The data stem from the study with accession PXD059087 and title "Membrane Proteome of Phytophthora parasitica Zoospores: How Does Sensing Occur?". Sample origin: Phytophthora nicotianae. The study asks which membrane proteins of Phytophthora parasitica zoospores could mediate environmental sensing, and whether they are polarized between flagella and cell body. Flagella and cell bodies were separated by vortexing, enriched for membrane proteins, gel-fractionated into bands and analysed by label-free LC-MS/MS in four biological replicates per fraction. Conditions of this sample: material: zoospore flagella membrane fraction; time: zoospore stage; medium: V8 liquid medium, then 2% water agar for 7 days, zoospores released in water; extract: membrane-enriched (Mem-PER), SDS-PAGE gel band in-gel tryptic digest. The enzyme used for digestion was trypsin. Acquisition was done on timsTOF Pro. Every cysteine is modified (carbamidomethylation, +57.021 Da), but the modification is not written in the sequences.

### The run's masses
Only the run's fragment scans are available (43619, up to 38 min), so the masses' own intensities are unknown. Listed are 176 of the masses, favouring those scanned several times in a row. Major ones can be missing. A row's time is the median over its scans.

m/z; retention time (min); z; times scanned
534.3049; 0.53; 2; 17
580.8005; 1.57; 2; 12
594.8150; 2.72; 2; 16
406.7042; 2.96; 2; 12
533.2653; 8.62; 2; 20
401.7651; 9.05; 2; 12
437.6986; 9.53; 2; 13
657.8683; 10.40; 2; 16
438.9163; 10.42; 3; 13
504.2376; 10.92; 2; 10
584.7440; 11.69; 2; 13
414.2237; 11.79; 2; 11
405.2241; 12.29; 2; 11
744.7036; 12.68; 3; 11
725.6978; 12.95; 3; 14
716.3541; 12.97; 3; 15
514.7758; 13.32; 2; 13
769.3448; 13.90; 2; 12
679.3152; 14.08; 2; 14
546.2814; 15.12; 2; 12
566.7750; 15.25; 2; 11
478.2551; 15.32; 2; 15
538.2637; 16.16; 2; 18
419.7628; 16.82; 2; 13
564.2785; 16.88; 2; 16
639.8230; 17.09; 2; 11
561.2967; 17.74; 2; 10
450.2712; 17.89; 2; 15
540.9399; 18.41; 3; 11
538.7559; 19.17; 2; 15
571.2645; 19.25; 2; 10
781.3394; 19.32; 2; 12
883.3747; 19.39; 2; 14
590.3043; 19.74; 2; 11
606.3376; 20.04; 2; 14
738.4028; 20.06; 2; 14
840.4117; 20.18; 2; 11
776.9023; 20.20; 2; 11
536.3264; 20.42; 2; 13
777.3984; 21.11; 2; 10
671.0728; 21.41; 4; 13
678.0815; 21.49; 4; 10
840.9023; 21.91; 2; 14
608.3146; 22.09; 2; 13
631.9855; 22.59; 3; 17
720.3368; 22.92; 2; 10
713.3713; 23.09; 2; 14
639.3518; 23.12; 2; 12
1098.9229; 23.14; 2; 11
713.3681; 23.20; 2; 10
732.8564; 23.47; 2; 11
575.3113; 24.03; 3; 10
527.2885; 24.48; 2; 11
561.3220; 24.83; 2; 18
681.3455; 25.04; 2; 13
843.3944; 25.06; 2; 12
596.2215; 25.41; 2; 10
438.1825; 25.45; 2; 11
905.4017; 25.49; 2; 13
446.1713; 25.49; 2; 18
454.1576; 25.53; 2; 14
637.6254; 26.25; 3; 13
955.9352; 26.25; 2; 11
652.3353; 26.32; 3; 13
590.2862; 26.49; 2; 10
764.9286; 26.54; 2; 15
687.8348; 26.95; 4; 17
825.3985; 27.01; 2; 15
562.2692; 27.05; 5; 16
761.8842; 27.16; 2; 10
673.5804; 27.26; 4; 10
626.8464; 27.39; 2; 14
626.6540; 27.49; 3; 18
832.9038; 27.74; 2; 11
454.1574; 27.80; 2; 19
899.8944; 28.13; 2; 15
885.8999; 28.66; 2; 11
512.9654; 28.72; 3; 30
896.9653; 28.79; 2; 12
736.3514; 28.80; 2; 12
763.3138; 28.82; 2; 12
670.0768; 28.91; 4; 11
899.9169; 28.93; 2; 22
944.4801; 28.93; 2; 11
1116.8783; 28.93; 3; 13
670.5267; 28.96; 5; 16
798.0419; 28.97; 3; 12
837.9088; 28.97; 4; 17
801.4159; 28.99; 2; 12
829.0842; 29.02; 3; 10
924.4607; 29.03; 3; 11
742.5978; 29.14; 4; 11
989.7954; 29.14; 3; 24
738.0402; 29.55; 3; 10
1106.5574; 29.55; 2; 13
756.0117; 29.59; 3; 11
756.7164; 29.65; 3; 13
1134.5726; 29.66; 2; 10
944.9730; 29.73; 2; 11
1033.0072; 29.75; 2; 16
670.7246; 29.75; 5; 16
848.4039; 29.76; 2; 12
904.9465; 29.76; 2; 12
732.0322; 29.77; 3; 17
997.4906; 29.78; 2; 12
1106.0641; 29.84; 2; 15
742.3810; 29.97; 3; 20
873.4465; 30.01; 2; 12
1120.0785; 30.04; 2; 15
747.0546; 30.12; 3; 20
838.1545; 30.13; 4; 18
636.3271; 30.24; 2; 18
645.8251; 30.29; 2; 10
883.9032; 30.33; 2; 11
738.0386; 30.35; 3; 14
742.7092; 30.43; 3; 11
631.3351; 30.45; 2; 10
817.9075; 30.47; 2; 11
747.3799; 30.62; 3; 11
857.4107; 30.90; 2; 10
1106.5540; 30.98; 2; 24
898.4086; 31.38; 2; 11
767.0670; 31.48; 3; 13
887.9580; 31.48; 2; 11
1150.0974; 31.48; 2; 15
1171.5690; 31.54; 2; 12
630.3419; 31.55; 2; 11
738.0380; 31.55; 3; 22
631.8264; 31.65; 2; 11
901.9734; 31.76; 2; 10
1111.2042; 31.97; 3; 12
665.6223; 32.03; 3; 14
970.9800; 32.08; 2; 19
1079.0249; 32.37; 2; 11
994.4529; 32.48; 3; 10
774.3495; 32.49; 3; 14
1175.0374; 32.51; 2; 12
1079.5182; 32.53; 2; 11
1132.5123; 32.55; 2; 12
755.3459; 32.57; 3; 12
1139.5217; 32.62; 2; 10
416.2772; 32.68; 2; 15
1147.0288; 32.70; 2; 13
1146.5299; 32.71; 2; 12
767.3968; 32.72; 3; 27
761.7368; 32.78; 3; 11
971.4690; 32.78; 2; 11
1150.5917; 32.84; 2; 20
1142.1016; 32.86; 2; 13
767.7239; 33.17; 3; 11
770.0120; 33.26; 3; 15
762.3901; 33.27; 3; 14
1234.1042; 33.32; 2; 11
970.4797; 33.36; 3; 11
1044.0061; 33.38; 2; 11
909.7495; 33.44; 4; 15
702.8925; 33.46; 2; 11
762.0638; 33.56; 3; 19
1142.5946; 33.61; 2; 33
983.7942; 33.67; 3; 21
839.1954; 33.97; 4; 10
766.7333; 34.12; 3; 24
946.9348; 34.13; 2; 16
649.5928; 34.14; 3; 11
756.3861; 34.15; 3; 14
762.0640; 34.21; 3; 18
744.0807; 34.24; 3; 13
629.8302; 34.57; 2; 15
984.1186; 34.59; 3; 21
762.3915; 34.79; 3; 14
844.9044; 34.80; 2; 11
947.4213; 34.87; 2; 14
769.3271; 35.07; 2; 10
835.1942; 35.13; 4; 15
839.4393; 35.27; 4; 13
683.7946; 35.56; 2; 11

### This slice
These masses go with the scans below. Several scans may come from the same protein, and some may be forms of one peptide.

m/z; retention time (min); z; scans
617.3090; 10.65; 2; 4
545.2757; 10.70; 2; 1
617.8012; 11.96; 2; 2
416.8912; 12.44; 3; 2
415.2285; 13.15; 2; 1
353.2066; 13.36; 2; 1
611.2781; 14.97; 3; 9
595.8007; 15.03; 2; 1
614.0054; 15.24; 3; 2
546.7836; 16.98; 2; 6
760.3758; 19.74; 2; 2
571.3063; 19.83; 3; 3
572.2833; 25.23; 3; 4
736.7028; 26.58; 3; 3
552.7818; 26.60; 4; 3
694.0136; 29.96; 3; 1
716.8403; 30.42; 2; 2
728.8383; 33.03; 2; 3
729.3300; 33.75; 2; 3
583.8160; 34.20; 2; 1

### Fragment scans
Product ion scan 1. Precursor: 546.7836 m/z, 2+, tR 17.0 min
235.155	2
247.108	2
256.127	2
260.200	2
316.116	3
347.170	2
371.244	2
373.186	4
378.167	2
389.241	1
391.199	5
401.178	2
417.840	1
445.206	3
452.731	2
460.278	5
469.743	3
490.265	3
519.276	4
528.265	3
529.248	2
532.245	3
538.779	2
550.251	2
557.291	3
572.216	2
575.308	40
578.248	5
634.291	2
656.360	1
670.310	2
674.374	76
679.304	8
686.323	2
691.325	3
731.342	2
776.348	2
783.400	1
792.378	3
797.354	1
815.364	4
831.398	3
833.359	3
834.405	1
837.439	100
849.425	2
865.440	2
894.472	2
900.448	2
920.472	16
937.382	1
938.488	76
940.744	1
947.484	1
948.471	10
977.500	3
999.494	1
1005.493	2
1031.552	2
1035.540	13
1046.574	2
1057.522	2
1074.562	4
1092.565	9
Proposed sequence: GPTYVDAEIK [confident]
Annotated peaks:
837.439	y7
674.374	y6
938.488	y8
575.308	y5
920.472	y8-H2O
1035.540	y9
1092.565	prec
460.278	y4
815.364	b8-H2O
557.291	y5-H2O
316.116	internal DAE
469.743	y8 2+
378.167	internal YVD
260.200	y2
256.127	b3
686.323	b7-H2O
389.241	y3
656.360	y6-H2O

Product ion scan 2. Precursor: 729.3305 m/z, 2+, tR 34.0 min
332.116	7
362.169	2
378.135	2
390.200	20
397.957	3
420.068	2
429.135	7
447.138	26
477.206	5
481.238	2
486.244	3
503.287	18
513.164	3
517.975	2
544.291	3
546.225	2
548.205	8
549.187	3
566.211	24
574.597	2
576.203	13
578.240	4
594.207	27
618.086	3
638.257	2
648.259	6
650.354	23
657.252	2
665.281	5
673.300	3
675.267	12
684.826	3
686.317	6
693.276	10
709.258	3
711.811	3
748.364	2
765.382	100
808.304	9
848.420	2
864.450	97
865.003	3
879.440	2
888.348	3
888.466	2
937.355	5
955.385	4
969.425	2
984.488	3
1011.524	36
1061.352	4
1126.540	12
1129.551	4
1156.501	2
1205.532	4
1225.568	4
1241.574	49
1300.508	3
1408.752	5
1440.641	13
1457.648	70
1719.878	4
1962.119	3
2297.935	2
Proposed sequence: SEDDFVN[Deamidated]FLNEK [confident]
Annotated peaks:
765.382	y6
864.450	y7
1457.648	prec
1241.574	y10
1011.524	y8
594.207	b5
447.138	b4
566.211	a5
650.354	y5
390.200	y3
503.287	y4
1126.540	y9
675.267	b6-H2O
693.276	b6
808.304	b7
665.281	a6
937.355	b8-H2O

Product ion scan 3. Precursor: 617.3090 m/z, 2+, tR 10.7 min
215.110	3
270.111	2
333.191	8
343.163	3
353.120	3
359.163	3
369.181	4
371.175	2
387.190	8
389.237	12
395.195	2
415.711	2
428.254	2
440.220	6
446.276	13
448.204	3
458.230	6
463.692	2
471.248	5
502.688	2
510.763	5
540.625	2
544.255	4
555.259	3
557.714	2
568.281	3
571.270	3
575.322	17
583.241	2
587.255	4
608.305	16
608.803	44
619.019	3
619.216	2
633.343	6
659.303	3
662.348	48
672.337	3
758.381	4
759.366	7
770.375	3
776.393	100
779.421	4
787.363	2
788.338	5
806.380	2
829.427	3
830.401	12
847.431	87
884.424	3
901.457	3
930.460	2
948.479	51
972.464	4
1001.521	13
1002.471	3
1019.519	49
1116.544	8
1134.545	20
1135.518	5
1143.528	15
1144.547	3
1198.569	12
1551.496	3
Proposed sequence: VDATANSELASR [confident]
Annotated peaks:
776.393	y7
847.431	y8
948.479	y9
1019.519	y10
662.348	y6
608.803	prec-NH3 2+
1134.545	y11
575.322	y5
608.305	prec-H2O 2+
446.276	y4
1001.521	y10-H2O
830.401	y8-NH3
1116.544	y11-H2O
333.191	y3
387.190	b4
759.366	y7-NH3
440.220	b5-H2O
458.230	b5
788.338	b8
369.181	b4-H2O
758.381	y7-H2O
972.464	b10
659.303	b7
829.427	y8-H2O
415.711	y8-NH3 2+
930.460	y9-H2O

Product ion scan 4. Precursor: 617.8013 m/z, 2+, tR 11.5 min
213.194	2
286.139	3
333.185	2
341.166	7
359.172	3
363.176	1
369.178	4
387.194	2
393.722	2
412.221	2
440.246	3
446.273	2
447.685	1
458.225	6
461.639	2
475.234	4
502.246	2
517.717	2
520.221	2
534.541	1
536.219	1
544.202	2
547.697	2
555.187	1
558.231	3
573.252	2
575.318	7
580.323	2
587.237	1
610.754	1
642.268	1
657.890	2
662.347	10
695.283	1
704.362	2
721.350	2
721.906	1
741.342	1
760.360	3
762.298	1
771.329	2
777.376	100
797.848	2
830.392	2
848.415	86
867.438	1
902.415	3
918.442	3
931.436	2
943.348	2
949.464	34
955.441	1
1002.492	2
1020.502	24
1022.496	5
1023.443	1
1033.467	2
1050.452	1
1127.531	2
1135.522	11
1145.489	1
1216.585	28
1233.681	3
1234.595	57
Against scan 3, this peptide measures about 0.98 Da heavier. Shared peaks include scan 3's b4, b5, y3, y4, y5 and y6. Shifted by that mass: scan 3's y7 to 777.376, y8 to 848.415, y9 to 949.464, y10 to 1020.502, y11 to 1135.522.
Proposed sequence: VDATAN[Deamidated]SELASR [confident]
Annotated peaks:
777.376	y7
848.415	y8
1234.595	prec
949.464	y9
1020.502	y10
1135.522	y11
662.347	y6
575.318	y5
458.225	b5
369.178	b4-H2O
475.234	y9 2+
760.360	y7-NH3
286.139	b3
902.415	b9
830.392	y8-H2O
502.246	y10-NH3 2+
931.436	y9-H2O
333.185	y3
1002.492	y10-H2O
771.329	b8-H2O
573.252	b6
387.194	b4
446.273	y4
642.268	b7-H2O
955.441	b10-H2O

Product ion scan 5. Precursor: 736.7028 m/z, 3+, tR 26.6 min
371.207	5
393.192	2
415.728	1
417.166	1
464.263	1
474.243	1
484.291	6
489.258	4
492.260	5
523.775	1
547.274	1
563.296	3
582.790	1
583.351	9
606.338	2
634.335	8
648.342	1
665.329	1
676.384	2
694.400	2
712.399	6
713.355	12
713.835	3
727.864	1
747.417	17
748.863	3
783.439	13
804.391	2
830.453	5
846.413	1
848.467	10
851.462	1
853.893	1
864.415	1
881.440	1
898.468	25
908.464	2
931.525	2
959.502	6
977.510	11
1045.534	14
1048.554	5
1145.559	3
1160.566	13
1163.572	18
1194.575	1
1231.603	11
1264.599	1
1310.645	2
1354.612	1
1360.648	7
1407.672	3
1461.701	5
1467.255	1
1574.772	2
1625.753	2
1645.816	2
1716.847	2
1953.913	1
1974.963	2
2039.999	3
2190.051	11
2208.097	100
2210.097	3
Proposed sequence: APSHVAALTEADFDAEVIHSK [confident]
Annotated peaks:
2208.097	prec
898.468	y8
1163.572	b12
747.417	b8
1045.534	y9
1160.566	y10
783.439	y7
1231.603	y11
977.510	b10
848.467	b9
634.335	b7
1360.648	y12
959.502	b10-H2O
712.399	y6
484.291	y4
1048.554	b11
830.453	b9-H2O
492.260	b5
371.207	y3
1461.701	y13
489.258	b10 2+
563.296	b6
2039.999	y19
1145.559	b12-H2O
748.863	b15 2+
1407.672	b14-H2O
1716.847	y16
1310.645	b13
1645.816	y15
1974.963	b19
694.400	y6-H2O
1625.753	b16
908.464	y17 2+
1574.772	y14
606.338	a7
393.192	b4
881.440	y8-NH3
415.728	b9-H2O 2+
417.166	internal TEAD
464.263	a5
474.243	b5-H2O

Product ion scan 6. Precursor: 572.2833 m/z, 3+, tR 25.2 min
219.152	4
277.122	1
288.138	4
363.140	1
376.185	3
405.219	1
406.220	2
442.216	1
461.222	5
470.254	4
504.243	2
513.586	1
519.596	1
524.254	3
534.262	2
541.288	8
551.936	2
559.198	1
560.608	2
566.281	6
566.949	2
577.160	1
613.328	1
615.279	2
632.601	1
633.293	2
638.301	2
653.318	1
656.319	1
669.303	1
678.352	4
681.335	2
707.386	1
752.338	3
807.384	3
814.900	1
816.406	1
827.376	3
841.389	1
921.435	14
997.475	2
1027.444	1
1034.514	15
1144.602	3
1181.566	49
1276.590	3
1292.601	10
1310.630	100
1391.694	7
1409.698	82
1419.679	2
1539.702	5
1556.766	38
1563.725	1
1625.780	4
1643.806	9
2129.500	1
Proposed sequence: ASFVEFINEHAGTHR [confident]
Annotated peaks:
1310.630	y11
1409.698	y12
1181.566	y10
1556.766	y13
1034.514	y9
921.435	y8
1292.601	y11-H2O
1643.806	y14
541.288	y5
1391.694	y12-H2O
566.281	prec-H2O 3+
461.222	y8 2+
678.352	y6
1625.780	y14-H2O
470.254	y4
288.138	b3-H2O
524.254	y5-NH3
807.384	y7
534.262	b5
681.335	b6
405.219	b4
519.596	y13 3+
277.122	internal EF

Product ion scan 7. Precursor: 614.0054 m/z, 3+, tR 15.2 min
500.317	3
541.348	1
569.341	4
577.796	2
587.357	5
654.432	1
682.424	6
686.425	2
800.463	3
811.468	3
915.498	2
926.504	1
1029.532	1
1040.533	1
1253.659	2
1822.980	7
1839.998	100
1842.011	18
Proposed sequence: RLEGLLENDNVSPQKK [confident]
Annotated peaks:
1839.998	prec
682.424	b6
587.357	y5
569.341	b5
800.463	y7
811.468	b7
500.317	y4
1253.659	b11
577.796	b10 2+
915.498	y8
686.425	y6
654.432	a6
1029.532	y9
1040.533	b9
541.348	a5

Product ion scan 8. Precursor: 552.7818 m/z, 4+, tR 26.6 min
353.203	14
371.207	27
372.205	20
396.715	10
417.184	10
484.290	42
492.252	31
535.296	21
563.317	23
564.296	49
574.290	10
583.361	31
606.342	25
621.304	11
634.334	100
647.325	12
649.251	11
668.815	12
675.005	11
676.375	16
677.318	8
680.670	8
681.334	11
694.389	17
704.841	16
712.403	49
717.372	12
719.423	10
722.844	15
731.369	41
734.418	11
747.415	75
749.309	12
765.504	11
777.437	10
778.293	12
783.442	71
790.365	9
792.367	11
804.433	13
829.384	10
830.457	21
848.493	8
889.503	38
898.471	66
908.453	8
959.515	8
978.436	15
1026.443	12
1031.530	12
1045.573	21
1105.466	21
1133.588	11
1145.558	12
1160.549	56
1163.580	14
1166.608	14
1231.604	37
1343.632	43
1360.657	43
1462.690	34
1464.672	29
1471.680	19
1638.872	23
The same neutral mass as scan 5, at another charge and at about the same time. The peaks in common include that scan's y4, y6, y7, y8, y10, y11, y12 and y17 2+.
Proposed sequence: APSHVAALTEADFDAEVIHSK [confident]
Annotated peaks:
634.334	b7
747.415	b8
783.442	y7
898.471	y8
1160.549	y10
712.403	y6
1343.632	y12-NH3
1360.657	y12
484.290	y4
1231.604	y11
583.361	y5
492.252	b5
371.207	y3
606.342	a7
830.457	b9-H2O
694.389	y6-H2O
722.844	y13-NH3 2+
1163.580	b12
1145.558	b12-H2O
719.423	a8
908.453	y17 2+
680.670	y19 3+
959.515	b10-H2O

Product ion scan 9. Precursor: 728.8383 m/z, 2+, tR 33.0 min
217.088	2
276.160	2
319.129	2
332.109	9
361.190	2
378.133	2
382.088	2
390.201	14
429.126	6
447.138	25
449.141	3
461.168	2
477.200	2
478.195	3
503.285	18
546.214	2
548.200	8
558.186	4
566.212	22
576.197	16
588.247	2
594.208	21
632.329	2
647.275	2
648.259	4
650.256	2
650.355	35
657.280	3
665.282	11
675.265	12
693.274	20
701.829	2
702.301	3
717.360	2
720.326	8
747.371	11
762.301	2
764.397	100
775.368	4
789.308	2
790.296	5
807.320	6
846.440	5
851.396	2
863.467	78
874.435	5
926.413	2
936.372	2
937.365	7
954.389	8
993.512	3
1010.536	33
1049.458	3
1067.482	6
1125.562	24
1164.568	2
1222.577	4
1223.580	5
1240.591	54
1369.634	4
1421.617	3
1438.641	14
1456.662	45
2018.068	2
Relative to scan 2, this peptide measures about 0.98 Da lighter. Shared peaks include scan 2's b4, b5, b6, y3, y4 and y5. Moved by the same mass: scan 2's b7 to 807.320, y6 to 764.397, y7 to 863.467, y8 to 1010.536, y9 to 1125.562.
Proposed sequence: SEDDFVNFLNEK [confident]
Annotated peaks:
764.397	y6
863.467	y7
1240.591	y10
1456.662	prec
650.355	y5
1010.536	y8
447.138	b4
1125.562	y9
566.212	a5
594.208	b5
693.274	b6
503.285	y4
576.197	b5-H2O
390.201	y3
675.265	b6-H2O
665.282	a6
747.371	y6-NH3
332.109	b3
954.389	b8
720.326	prec-NH3 2+
937.365	b8-NH3
429.126	b4-H2O
807.320	b7
1067.482	b9
790.296	b7-NH3
846.440	y7-NH3
1223.580	y10-H2O isotope
1222.577	y10-H2O
1369.634	y11
993.512	y8-NH3
1049.458	b9-H2O
378.133	internal DDF
276.160	y2
477.200	internal DDFV
361.190	internal FVN
936.372	b8-H2O
789.308	b7-H2O

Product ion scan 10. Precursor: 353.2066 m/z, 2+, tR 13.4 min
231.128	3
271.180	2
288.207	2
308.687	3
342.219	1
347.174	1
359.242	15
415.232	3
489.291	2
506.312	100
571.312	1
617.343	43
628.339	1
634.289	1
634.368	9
Proposed sequence: AAGFLAR [fairly confident]
Annotated peaks:
506.312	y4
617.343	y6-NH3
359.242	y3
634.368	y6
489.291	y4-NH3
342.219	y3-NH3
347.174	b4

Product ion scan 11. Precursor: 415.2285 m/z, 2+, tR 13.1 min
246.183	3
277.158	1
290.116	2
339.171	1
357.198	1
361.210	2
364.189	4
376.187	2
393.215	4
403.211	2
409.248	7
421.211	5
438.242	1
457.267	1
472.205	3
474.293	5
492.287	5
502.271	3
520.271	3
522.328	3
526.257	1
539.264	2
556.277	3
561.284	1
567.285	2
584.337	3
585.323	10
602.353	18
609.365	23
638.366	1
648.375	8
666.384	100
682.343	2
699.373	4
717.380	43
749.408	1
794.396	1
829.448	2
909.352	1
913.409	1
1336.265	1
Proposed sequence: YGSLYVK [confident]
Annotated peaks:
666.384	y6
609.365	y5
648.375	y6-H2O
409.248	y3
421.211	b4
393.215	a4
364.189	internal SLY
522.328	y4
246.183	y2
290.116	b3-H2O
829.448	prec
277.158	internal LY

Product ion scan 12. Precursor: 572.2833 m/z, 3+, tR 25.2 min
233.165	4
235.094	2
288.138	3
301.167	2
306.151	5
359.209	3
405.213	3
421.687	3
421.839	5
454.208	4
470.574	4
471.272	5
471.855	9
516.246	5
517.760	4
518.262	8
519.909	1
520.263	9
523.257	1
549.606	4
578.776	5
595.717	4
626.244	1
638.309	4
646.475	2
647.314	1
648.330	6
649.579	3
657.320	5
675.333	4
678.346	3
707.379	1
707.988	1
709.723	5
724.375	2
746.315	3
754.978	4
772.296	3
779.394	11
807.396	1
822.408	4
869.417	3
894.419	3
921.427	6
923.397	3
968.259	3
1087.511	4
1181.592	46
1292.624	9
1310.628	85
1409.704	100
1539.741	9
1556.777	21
Same precursor as scan 6 and at about the same time. Recurring here: that scan's b4, y6, y7, y8, y10, y11, y12 and y13.
Proposed sequence: ASFVEFINEHAGTHR [confident]
Annotated peaks:
1409.704	y12
1310.628	y11
1181.592	y10
1556.777	y13
1539.741	y13-NH3
1292.624	y11-H2O
921.427	y8
306.151	b3
578.776	b10-H2O 2+
516.246	b5-H2O
517.760	y9 2+
470.574	y12 3+
822.408	y14 2+
678.346	y6
288.138	b3-H2O
405.213	b4
523.257	internal FVEF
647.314	y11-NH3 2+
807.396	y7

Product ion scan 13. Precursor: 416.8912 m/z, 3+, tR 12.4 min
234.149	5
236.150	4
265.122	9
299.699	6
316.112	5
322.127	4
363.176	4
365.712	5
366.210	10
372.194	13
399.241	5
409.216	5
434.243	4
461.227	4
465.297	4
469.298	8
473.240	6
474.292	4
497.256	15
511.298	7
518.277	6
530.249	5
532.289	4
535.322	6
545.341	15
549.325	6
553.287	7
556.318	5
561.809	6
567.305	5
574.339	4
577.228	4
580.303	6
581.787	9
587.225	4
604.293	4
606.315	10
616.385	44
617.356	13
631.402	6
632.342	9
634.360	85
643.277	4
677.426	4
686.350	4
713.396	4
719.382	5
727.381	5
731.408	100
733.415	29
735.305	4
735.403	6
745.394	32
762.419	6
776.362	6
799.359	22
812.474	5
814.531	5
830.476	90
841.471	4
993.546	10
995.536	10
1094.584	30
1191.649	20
Against scan 1, the neutral mass is about 156.10 Da heavier. Shifted by that mass: that scan's y3 to 545.341 (y4 here), y4 to 616.385 (y5 here), y5 to 731.408 (y6 here), y6 to 830.476 (y7 here), y7 to 993.546 (y8 here).
Proposed sequence: GPTYVDAEIKR [confident]
Annotated peaks:
731.408	y6
830.476	y7
616.385	y5
1094.584	y9
1191.649	y10
545.341	y4
993.546	y8
366.210	y6 2+
265.122	internal TY
812.474	y7-H2O
713.396	y6-H2O

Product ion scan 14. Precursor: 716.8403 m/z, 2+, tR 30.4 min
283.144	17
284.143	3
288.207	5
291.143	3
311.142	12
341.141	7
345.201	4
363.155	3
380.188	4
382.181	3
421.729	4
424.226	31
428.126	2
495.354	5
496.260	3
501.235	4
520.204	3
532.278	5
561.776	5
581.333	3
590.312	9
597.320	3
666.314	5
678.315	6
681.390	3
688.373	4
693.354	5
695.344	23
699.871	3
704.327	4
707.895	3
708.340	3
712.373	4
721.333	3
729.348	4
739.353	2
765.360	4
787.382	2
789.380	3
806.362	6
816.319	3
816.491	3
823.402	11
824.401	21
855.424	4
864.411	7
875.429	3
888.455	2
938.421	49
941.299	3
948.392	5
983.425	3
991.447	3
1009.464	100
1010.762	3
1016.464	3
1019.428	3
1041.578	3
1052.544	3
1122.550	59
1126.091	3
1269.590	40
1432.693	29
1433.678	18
Proposed sequence: YFLADQYDELR [confident]
Annotated peaks:
1009.464	y8
1122.550	y9
938.421	y7
424.226	b3
1432.693	prec
695.344	y5
283.144	a2
311.142	b2
823.402	y6
806.362	y6-NH3
678.315	y5-NH3
288.207	y2
532.278	y4
561.776	y9 2+
721.333	b6-NH3
708.340	prec-NH3 2+
991.447	y8-H2O

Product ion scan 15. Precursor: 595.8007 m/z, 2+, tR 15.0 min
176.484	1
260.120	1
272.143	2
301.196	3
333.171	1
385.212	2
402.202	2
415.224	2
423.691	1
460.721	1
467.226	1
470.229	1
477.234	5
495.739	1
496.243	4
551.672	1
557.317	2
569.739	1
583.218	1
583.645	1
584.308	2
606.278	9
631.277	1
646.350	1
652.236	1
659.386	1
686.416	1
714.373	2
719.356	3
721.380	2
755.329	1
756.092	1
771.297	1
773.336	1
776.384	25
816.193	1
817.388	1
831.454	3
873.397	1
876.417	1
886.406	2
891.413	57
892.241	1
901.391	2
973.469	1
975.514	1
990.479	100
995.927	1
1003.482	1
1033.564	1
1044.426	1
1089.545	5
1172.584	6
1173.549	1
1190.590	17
Proposed sequence: TVVDGLEGSDAK [confident]
Annotated peaks:
990.479	y10
891.413	y9
776.384	y8
606.278	y6
477.234	y5
1089.545	y11
719.356	y7
385.212	internal VDGL
415.224	b4
714.373	b7
402.202	y4-H2O
495.739	y10 2+
873.397	y9-H2O

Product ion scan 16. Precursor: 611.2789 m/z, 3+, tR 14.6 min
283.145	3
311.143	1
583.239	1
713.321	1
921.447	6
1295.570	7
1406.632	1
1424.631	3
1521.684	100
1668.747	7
Proposed sequence: YFPEGSTEPEDYKGGR [fairly confident]
Annotated peaks:
1521.684	y14
1668.747	y15
1295.570	y12
921.447	y8
283.145	a2
1424.631	y13
1406.632	y13-H2O
311.143	b2

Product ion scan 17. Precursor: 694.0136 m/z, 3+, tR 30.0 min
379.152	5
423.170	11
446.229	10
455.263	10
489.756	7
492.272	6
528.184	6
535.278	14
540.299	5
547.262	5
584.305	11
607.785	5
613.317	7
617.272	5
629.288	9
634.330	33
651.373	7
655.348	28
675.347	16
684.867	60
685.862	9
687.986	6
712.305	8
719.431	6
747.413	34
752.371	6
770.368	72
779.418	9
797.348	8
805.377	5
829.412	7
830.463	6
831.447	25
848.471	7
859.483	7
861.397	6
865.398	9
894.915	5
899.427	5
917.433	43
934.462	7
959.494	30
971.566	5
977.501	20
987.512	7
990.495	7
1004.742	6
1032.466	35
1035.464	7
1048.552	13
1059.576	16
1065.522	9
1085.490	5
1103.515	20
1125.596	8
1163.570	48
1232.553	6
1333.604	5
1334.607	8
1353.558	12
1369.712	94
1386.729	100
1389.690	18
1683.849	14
Against scan 5, this peptide measures about 128.07 Da lighter. The peaks in common include that scan's b7, b8, b9, b10, b11 and b12. Moved by the same mass: scan 5's y11 to 1103.515 (y10 here), y12 to 1232.553 (y11 here), y13 to 1333.604 (y12 here).
Proposed sequence: APSHVAALTEADFDAEVIHS [fairly confident]
Annotated peaks:
770.368	y7
1163.570	b12
917.433	y8
1032.466	y9
747.413	b8
634.330	b7
959.494	b10-H2O
655.348	y6
1103.515	y10
977.501	b10
1048.552	b11
584.305	y5
455.263	y4
848.471	b9
752.371	y7-H2O
1232.553	y11
830.463	b9-H2O
1085.490	y10-H2O
1333.604	y12
899.427	y8-H2O

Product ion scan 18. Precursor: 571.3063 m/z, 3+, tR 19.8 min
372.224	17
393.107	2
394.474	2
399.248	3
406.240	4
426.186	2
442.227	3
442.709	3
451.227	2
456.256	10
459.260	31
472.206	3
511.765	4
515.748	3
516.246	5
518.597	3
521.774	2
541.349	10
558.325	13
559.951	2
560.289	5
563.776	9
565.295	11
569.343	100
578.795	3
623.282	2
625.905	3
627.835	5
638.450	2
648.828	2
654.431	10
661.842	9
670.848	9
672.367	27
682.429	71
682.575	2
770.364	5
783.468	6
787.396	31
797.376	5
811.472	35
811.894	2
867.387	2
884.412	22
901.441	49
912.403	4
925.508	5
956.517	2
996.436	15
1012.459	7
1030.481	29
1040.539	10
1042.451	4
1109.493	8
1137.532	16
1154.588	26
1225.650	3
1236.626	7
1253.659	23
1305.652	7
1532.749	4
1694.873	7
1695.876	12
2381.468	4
Against scan 7, this peptide measures about 128.10 Da lighter. Shared peaks include scan 7's b5, b6, b7, b9 and b11. Shifted by that mass: that scan's y4 to 372.224 (y3 here), y5 to 459.260 (y4 here), y6 to 558.325 (y5 here), y7 to 672.367 (y6 here), y8 to 787.396 (y7 here).
Proposed sequence: RLEGLLENDNVSPQK [confident]
Annotated peaks:
569.343	b5
682.429	b6
901.441	y8
811.472	b7
459.260	y4
787.396	y7
1030.481	y9
672.367	y6
1154.588	b10
1253.659	b11
884.412	y8-NH3
372.224	y3
558.325	y5
565.295	prec-H2O 3+
1040.539	b9
456.256	b4
541.349	a5
654.431	a6
670.848	b12 2+
563.776	y10-NH3 2+
661.842	b12-H2O 2+
1012.459	y9-H2O
1236.626	b11-NH3
770.364	y7-NH3
925.508	b8
406.240	b7 2+
511.765	b9-H2O 2+
442.709	y8-NH3 2+
515.748	y9 2+
442.227	y4-NH3
472.206	internal LEND
451.227	y8 2+
648.828	y12-NH3 2+

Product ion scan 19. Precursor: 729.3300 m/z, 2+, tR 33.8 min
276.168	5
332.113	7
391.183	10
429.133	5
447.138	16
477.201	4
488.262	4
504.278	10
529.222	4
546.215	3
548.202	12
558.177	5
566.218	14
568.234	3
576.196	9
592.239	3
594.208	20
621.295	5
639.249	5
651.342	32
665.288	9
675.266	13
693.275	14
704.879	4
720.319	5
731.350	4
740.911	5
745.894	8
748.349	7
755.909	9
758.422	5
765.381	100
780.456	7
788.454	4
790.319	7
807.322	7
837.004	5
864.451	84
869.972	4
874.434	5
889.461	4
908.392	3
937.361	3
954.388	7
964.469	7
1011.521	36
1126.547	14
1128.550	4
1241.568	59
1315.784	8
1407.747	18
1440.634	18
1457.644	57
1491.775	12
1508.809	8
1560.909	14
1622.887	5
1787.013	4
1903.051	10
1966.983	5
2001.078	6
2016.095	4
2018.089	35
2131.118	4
Same precursor as scan 2 and at about the same time. A modification may sit on another residue here, which would move the fragments between the two sites. Shared peaks include scan 2's b4, b5, b6, y6, y7, y8, y9 and y10.
Proposed sequence: SEDDFVNFLN[Deamidated]EK [fairly confident]
Annotated peaks:
765.381	y6
864.451	y7
1241.568	y10
1457.644	prec
1011.521	y8
651.342	y5
594.208	b5
447.138	b4
693.275	b6
1126.547	y9
675.266	b6-H2O
391.183	y3
576.196	b5-H2O
954.388	b8
748.349	y6-NH3
807.322	b7
332.113	b3
621.295	y10 2+
720.319	prec-H2O 2+
477.201	internal DDFV
937.361	b8-NH3

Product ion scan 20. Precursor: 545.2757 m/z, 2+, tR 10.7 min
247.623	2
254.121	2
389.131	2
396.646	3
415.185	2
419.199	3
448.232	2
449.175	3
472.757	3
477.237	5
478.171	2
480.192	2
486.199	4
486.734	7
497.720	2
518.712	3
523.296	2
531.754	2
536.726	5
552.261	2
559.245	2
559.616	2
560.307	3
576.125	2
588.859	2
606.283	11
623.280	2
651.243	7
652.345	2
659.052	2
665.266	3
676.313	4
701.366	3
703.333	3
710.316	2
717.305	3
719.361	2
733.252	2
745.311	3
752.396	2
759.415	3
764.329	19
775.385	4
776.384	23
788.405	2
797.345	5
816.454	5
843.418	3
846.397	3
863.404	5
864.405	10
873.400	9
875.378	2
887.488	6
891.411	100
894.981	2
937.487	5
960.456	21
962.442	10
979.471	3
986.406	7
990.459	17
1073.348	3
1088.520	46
Compared with scan 15, this peptide measures about 101.05 Da lighter. Recurring here: scan 15's y5, y6, y7, y8, y9 and y10.
Proposed sequence: VVDGLEGSDAK [confident]
Annotated peaks:
891.411	y9
776.384	y8
990.459	y10
606.283	y6
873.400	y9-H2O
486.734	y10-H2O 2+
477.237	y5
389.131	internal EGSD
719.361	y7
415.185	internal DGLE
652.345	b7-H2O

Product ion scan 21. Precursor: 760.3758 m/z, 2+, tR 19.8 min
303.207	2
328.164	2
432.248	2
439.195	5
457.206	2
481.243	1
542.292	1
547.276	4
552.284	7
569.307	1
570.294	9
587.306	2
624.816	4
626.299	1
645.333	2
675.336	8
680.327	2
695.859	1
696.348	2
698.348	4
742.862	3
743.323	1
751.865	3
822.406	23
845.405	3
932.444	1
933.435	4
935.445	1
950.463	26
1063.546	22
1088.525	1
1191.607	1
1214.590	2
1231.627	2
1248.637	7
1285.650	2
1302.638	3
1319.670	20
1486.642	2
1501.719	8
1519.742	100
Proposed sequence: EAAGQLQFQDEGVK [confident]
Annotated peaks:
1519.742	prec
950.463	y8
822.406	y7
1063.546	y9
1319.670	y12
570.294	b6
675.336	y6
552.284	b6-H2O
1248.637	y11
439.195	b5-H2O
933.435	y8-NH3
698.348	b7
547.276	y5
624.816	y11 2+
1302.638	y12-NH3
751.865	prec-NH3 2+
303.207	y3
328.164	internal AAGQ
457.206	b5
432.248	y4
587.306	y10-H2O 2+
1191.607	y10
1088.525	b10
932.444	y8-H2O
695.859	y13 2+

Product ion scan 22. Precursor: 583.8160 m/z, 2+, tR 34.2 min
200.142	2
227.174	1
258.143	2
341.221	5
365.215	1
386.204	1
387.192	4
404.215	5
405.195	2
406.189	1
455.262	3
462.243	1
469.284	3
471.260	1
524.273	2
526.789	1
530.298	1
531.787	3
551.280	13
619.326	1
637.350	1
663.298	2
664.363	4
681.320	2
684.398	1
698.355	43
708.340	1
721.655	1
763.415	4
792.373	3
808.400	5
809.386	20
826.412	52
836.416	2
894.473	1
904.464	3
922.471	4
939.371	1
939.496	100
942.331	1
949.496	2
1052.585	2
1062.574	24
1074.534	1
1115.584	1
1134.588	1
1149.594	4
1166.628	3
Proposed sequence: NILQFFQEK [confident]
Annotated peaks:
939.496	y7
826.412	y6
698.355	y5
809.386	y6-NH3
551.280	y4
808.400	y6-H2O
341.221	b3
404.215	y3
387.192	y3-NH3
763.415	b6
922.471	y7-NH3
469.284	b4
1166.628	prec
681.320	y5-NH3
405.195	y6-NH3 2+
258.143	y2-H2O
1052.585	y8
200.142	a2
386.204	y3-H2O
526.789	y8 2+
227.174	internal IL

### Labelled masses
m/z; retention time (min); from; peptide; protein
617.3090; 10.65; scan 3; VDATANSELASR; protein disulfide-isomerase (W2JAB3)
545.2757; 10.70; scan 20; VVDGLEGSDAK; protein disulfide-isomerase (W2JAB3)
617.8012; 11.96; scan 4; VDATAN[Deamidated]SELASR; protein disulfide-isomerase (W2JAB3)
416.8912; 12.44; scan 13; GPTYVDAEIKR; protein disulfide-isomerase (W2JAB3)
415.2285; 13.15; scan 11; YGSLYVK; protein disulfide-isomerase (W2JAB3)
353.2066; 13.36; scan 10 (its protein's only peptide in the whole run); AAGFLAR; Uncharacterized protein (W2N8P8) (rests on one peptide)
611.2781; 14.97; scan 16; YFPEGSTEPEDYKGGR; protein disulfide-isomerase (W2JAB3)
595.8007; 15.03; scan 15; TVVDGLEGSDAK; protein disulfide-isomerase (W2JAB3)
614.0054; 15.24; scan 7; RLEGLLENDNVSPQKK; protein disulfide-isomerase (W2JAB3)
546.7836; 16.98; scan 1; GPTYVDAEIK; protein disulfide-isomerase (W2JAB3)
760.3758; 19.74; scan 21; EAAGQLQFQDEGVK; Signal peptidase complex subunit 3 (A0A0W8D333)
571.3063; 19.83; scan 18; RLEGLLENDNVSPQK; protein disulfide-isomerase (W2JAB3)
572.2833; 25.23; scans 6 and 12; ASFVEFINEHAGTHR; protein disulfide-isomerase (W2JAB3)
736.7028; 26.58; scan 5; APSHVAALTEADFDAEVIHSK; protein disulfide-isomerase (W2JAB3)
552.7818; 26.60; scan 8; APSHVAALTEADFDAEVIHSK; protein disulfide-isomerase (W2JAB3)
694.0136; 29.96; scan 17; APSHVAALTEADFDAEVIHS; protein disulfide-isomerase (W2JAB3)
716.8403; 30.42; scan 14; YFLADQYDELR; Signal peptidase complex subunit 3 (A0A0W8D333)
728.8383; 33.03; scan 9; SEDDFVNFLNEK; protein disulfide-isomerase (W2JAB3)
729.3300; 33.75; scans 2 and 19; SEDDFVN[Deamidated]FLNEK; protein disulfide-isomerase (W2JAB3)
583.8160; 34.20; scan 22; NILQFFQEK; protein disulfide-isomerase (W2JAB3)

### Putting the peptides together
- Scans 1, 2, 3, 4, 5, 6, 7, 8, 9, 11, 12, 13, 15, 16, 17, 18, 19, 20 and 22: 14 peptides of protein disulfide-isomerase (L916_06093, W2JAB3). These scans cover residues 100-127, 137-157, 197-208, 237-251, 287-305, 314-339 and 347-355 of its 362 residues.
- Scans 14 and 21: 2 peptides of Signal peptidase complex subunit 3 (AM587_10010524, A0A0W8D333). These scans cover residues 357-381 of its 428 residues.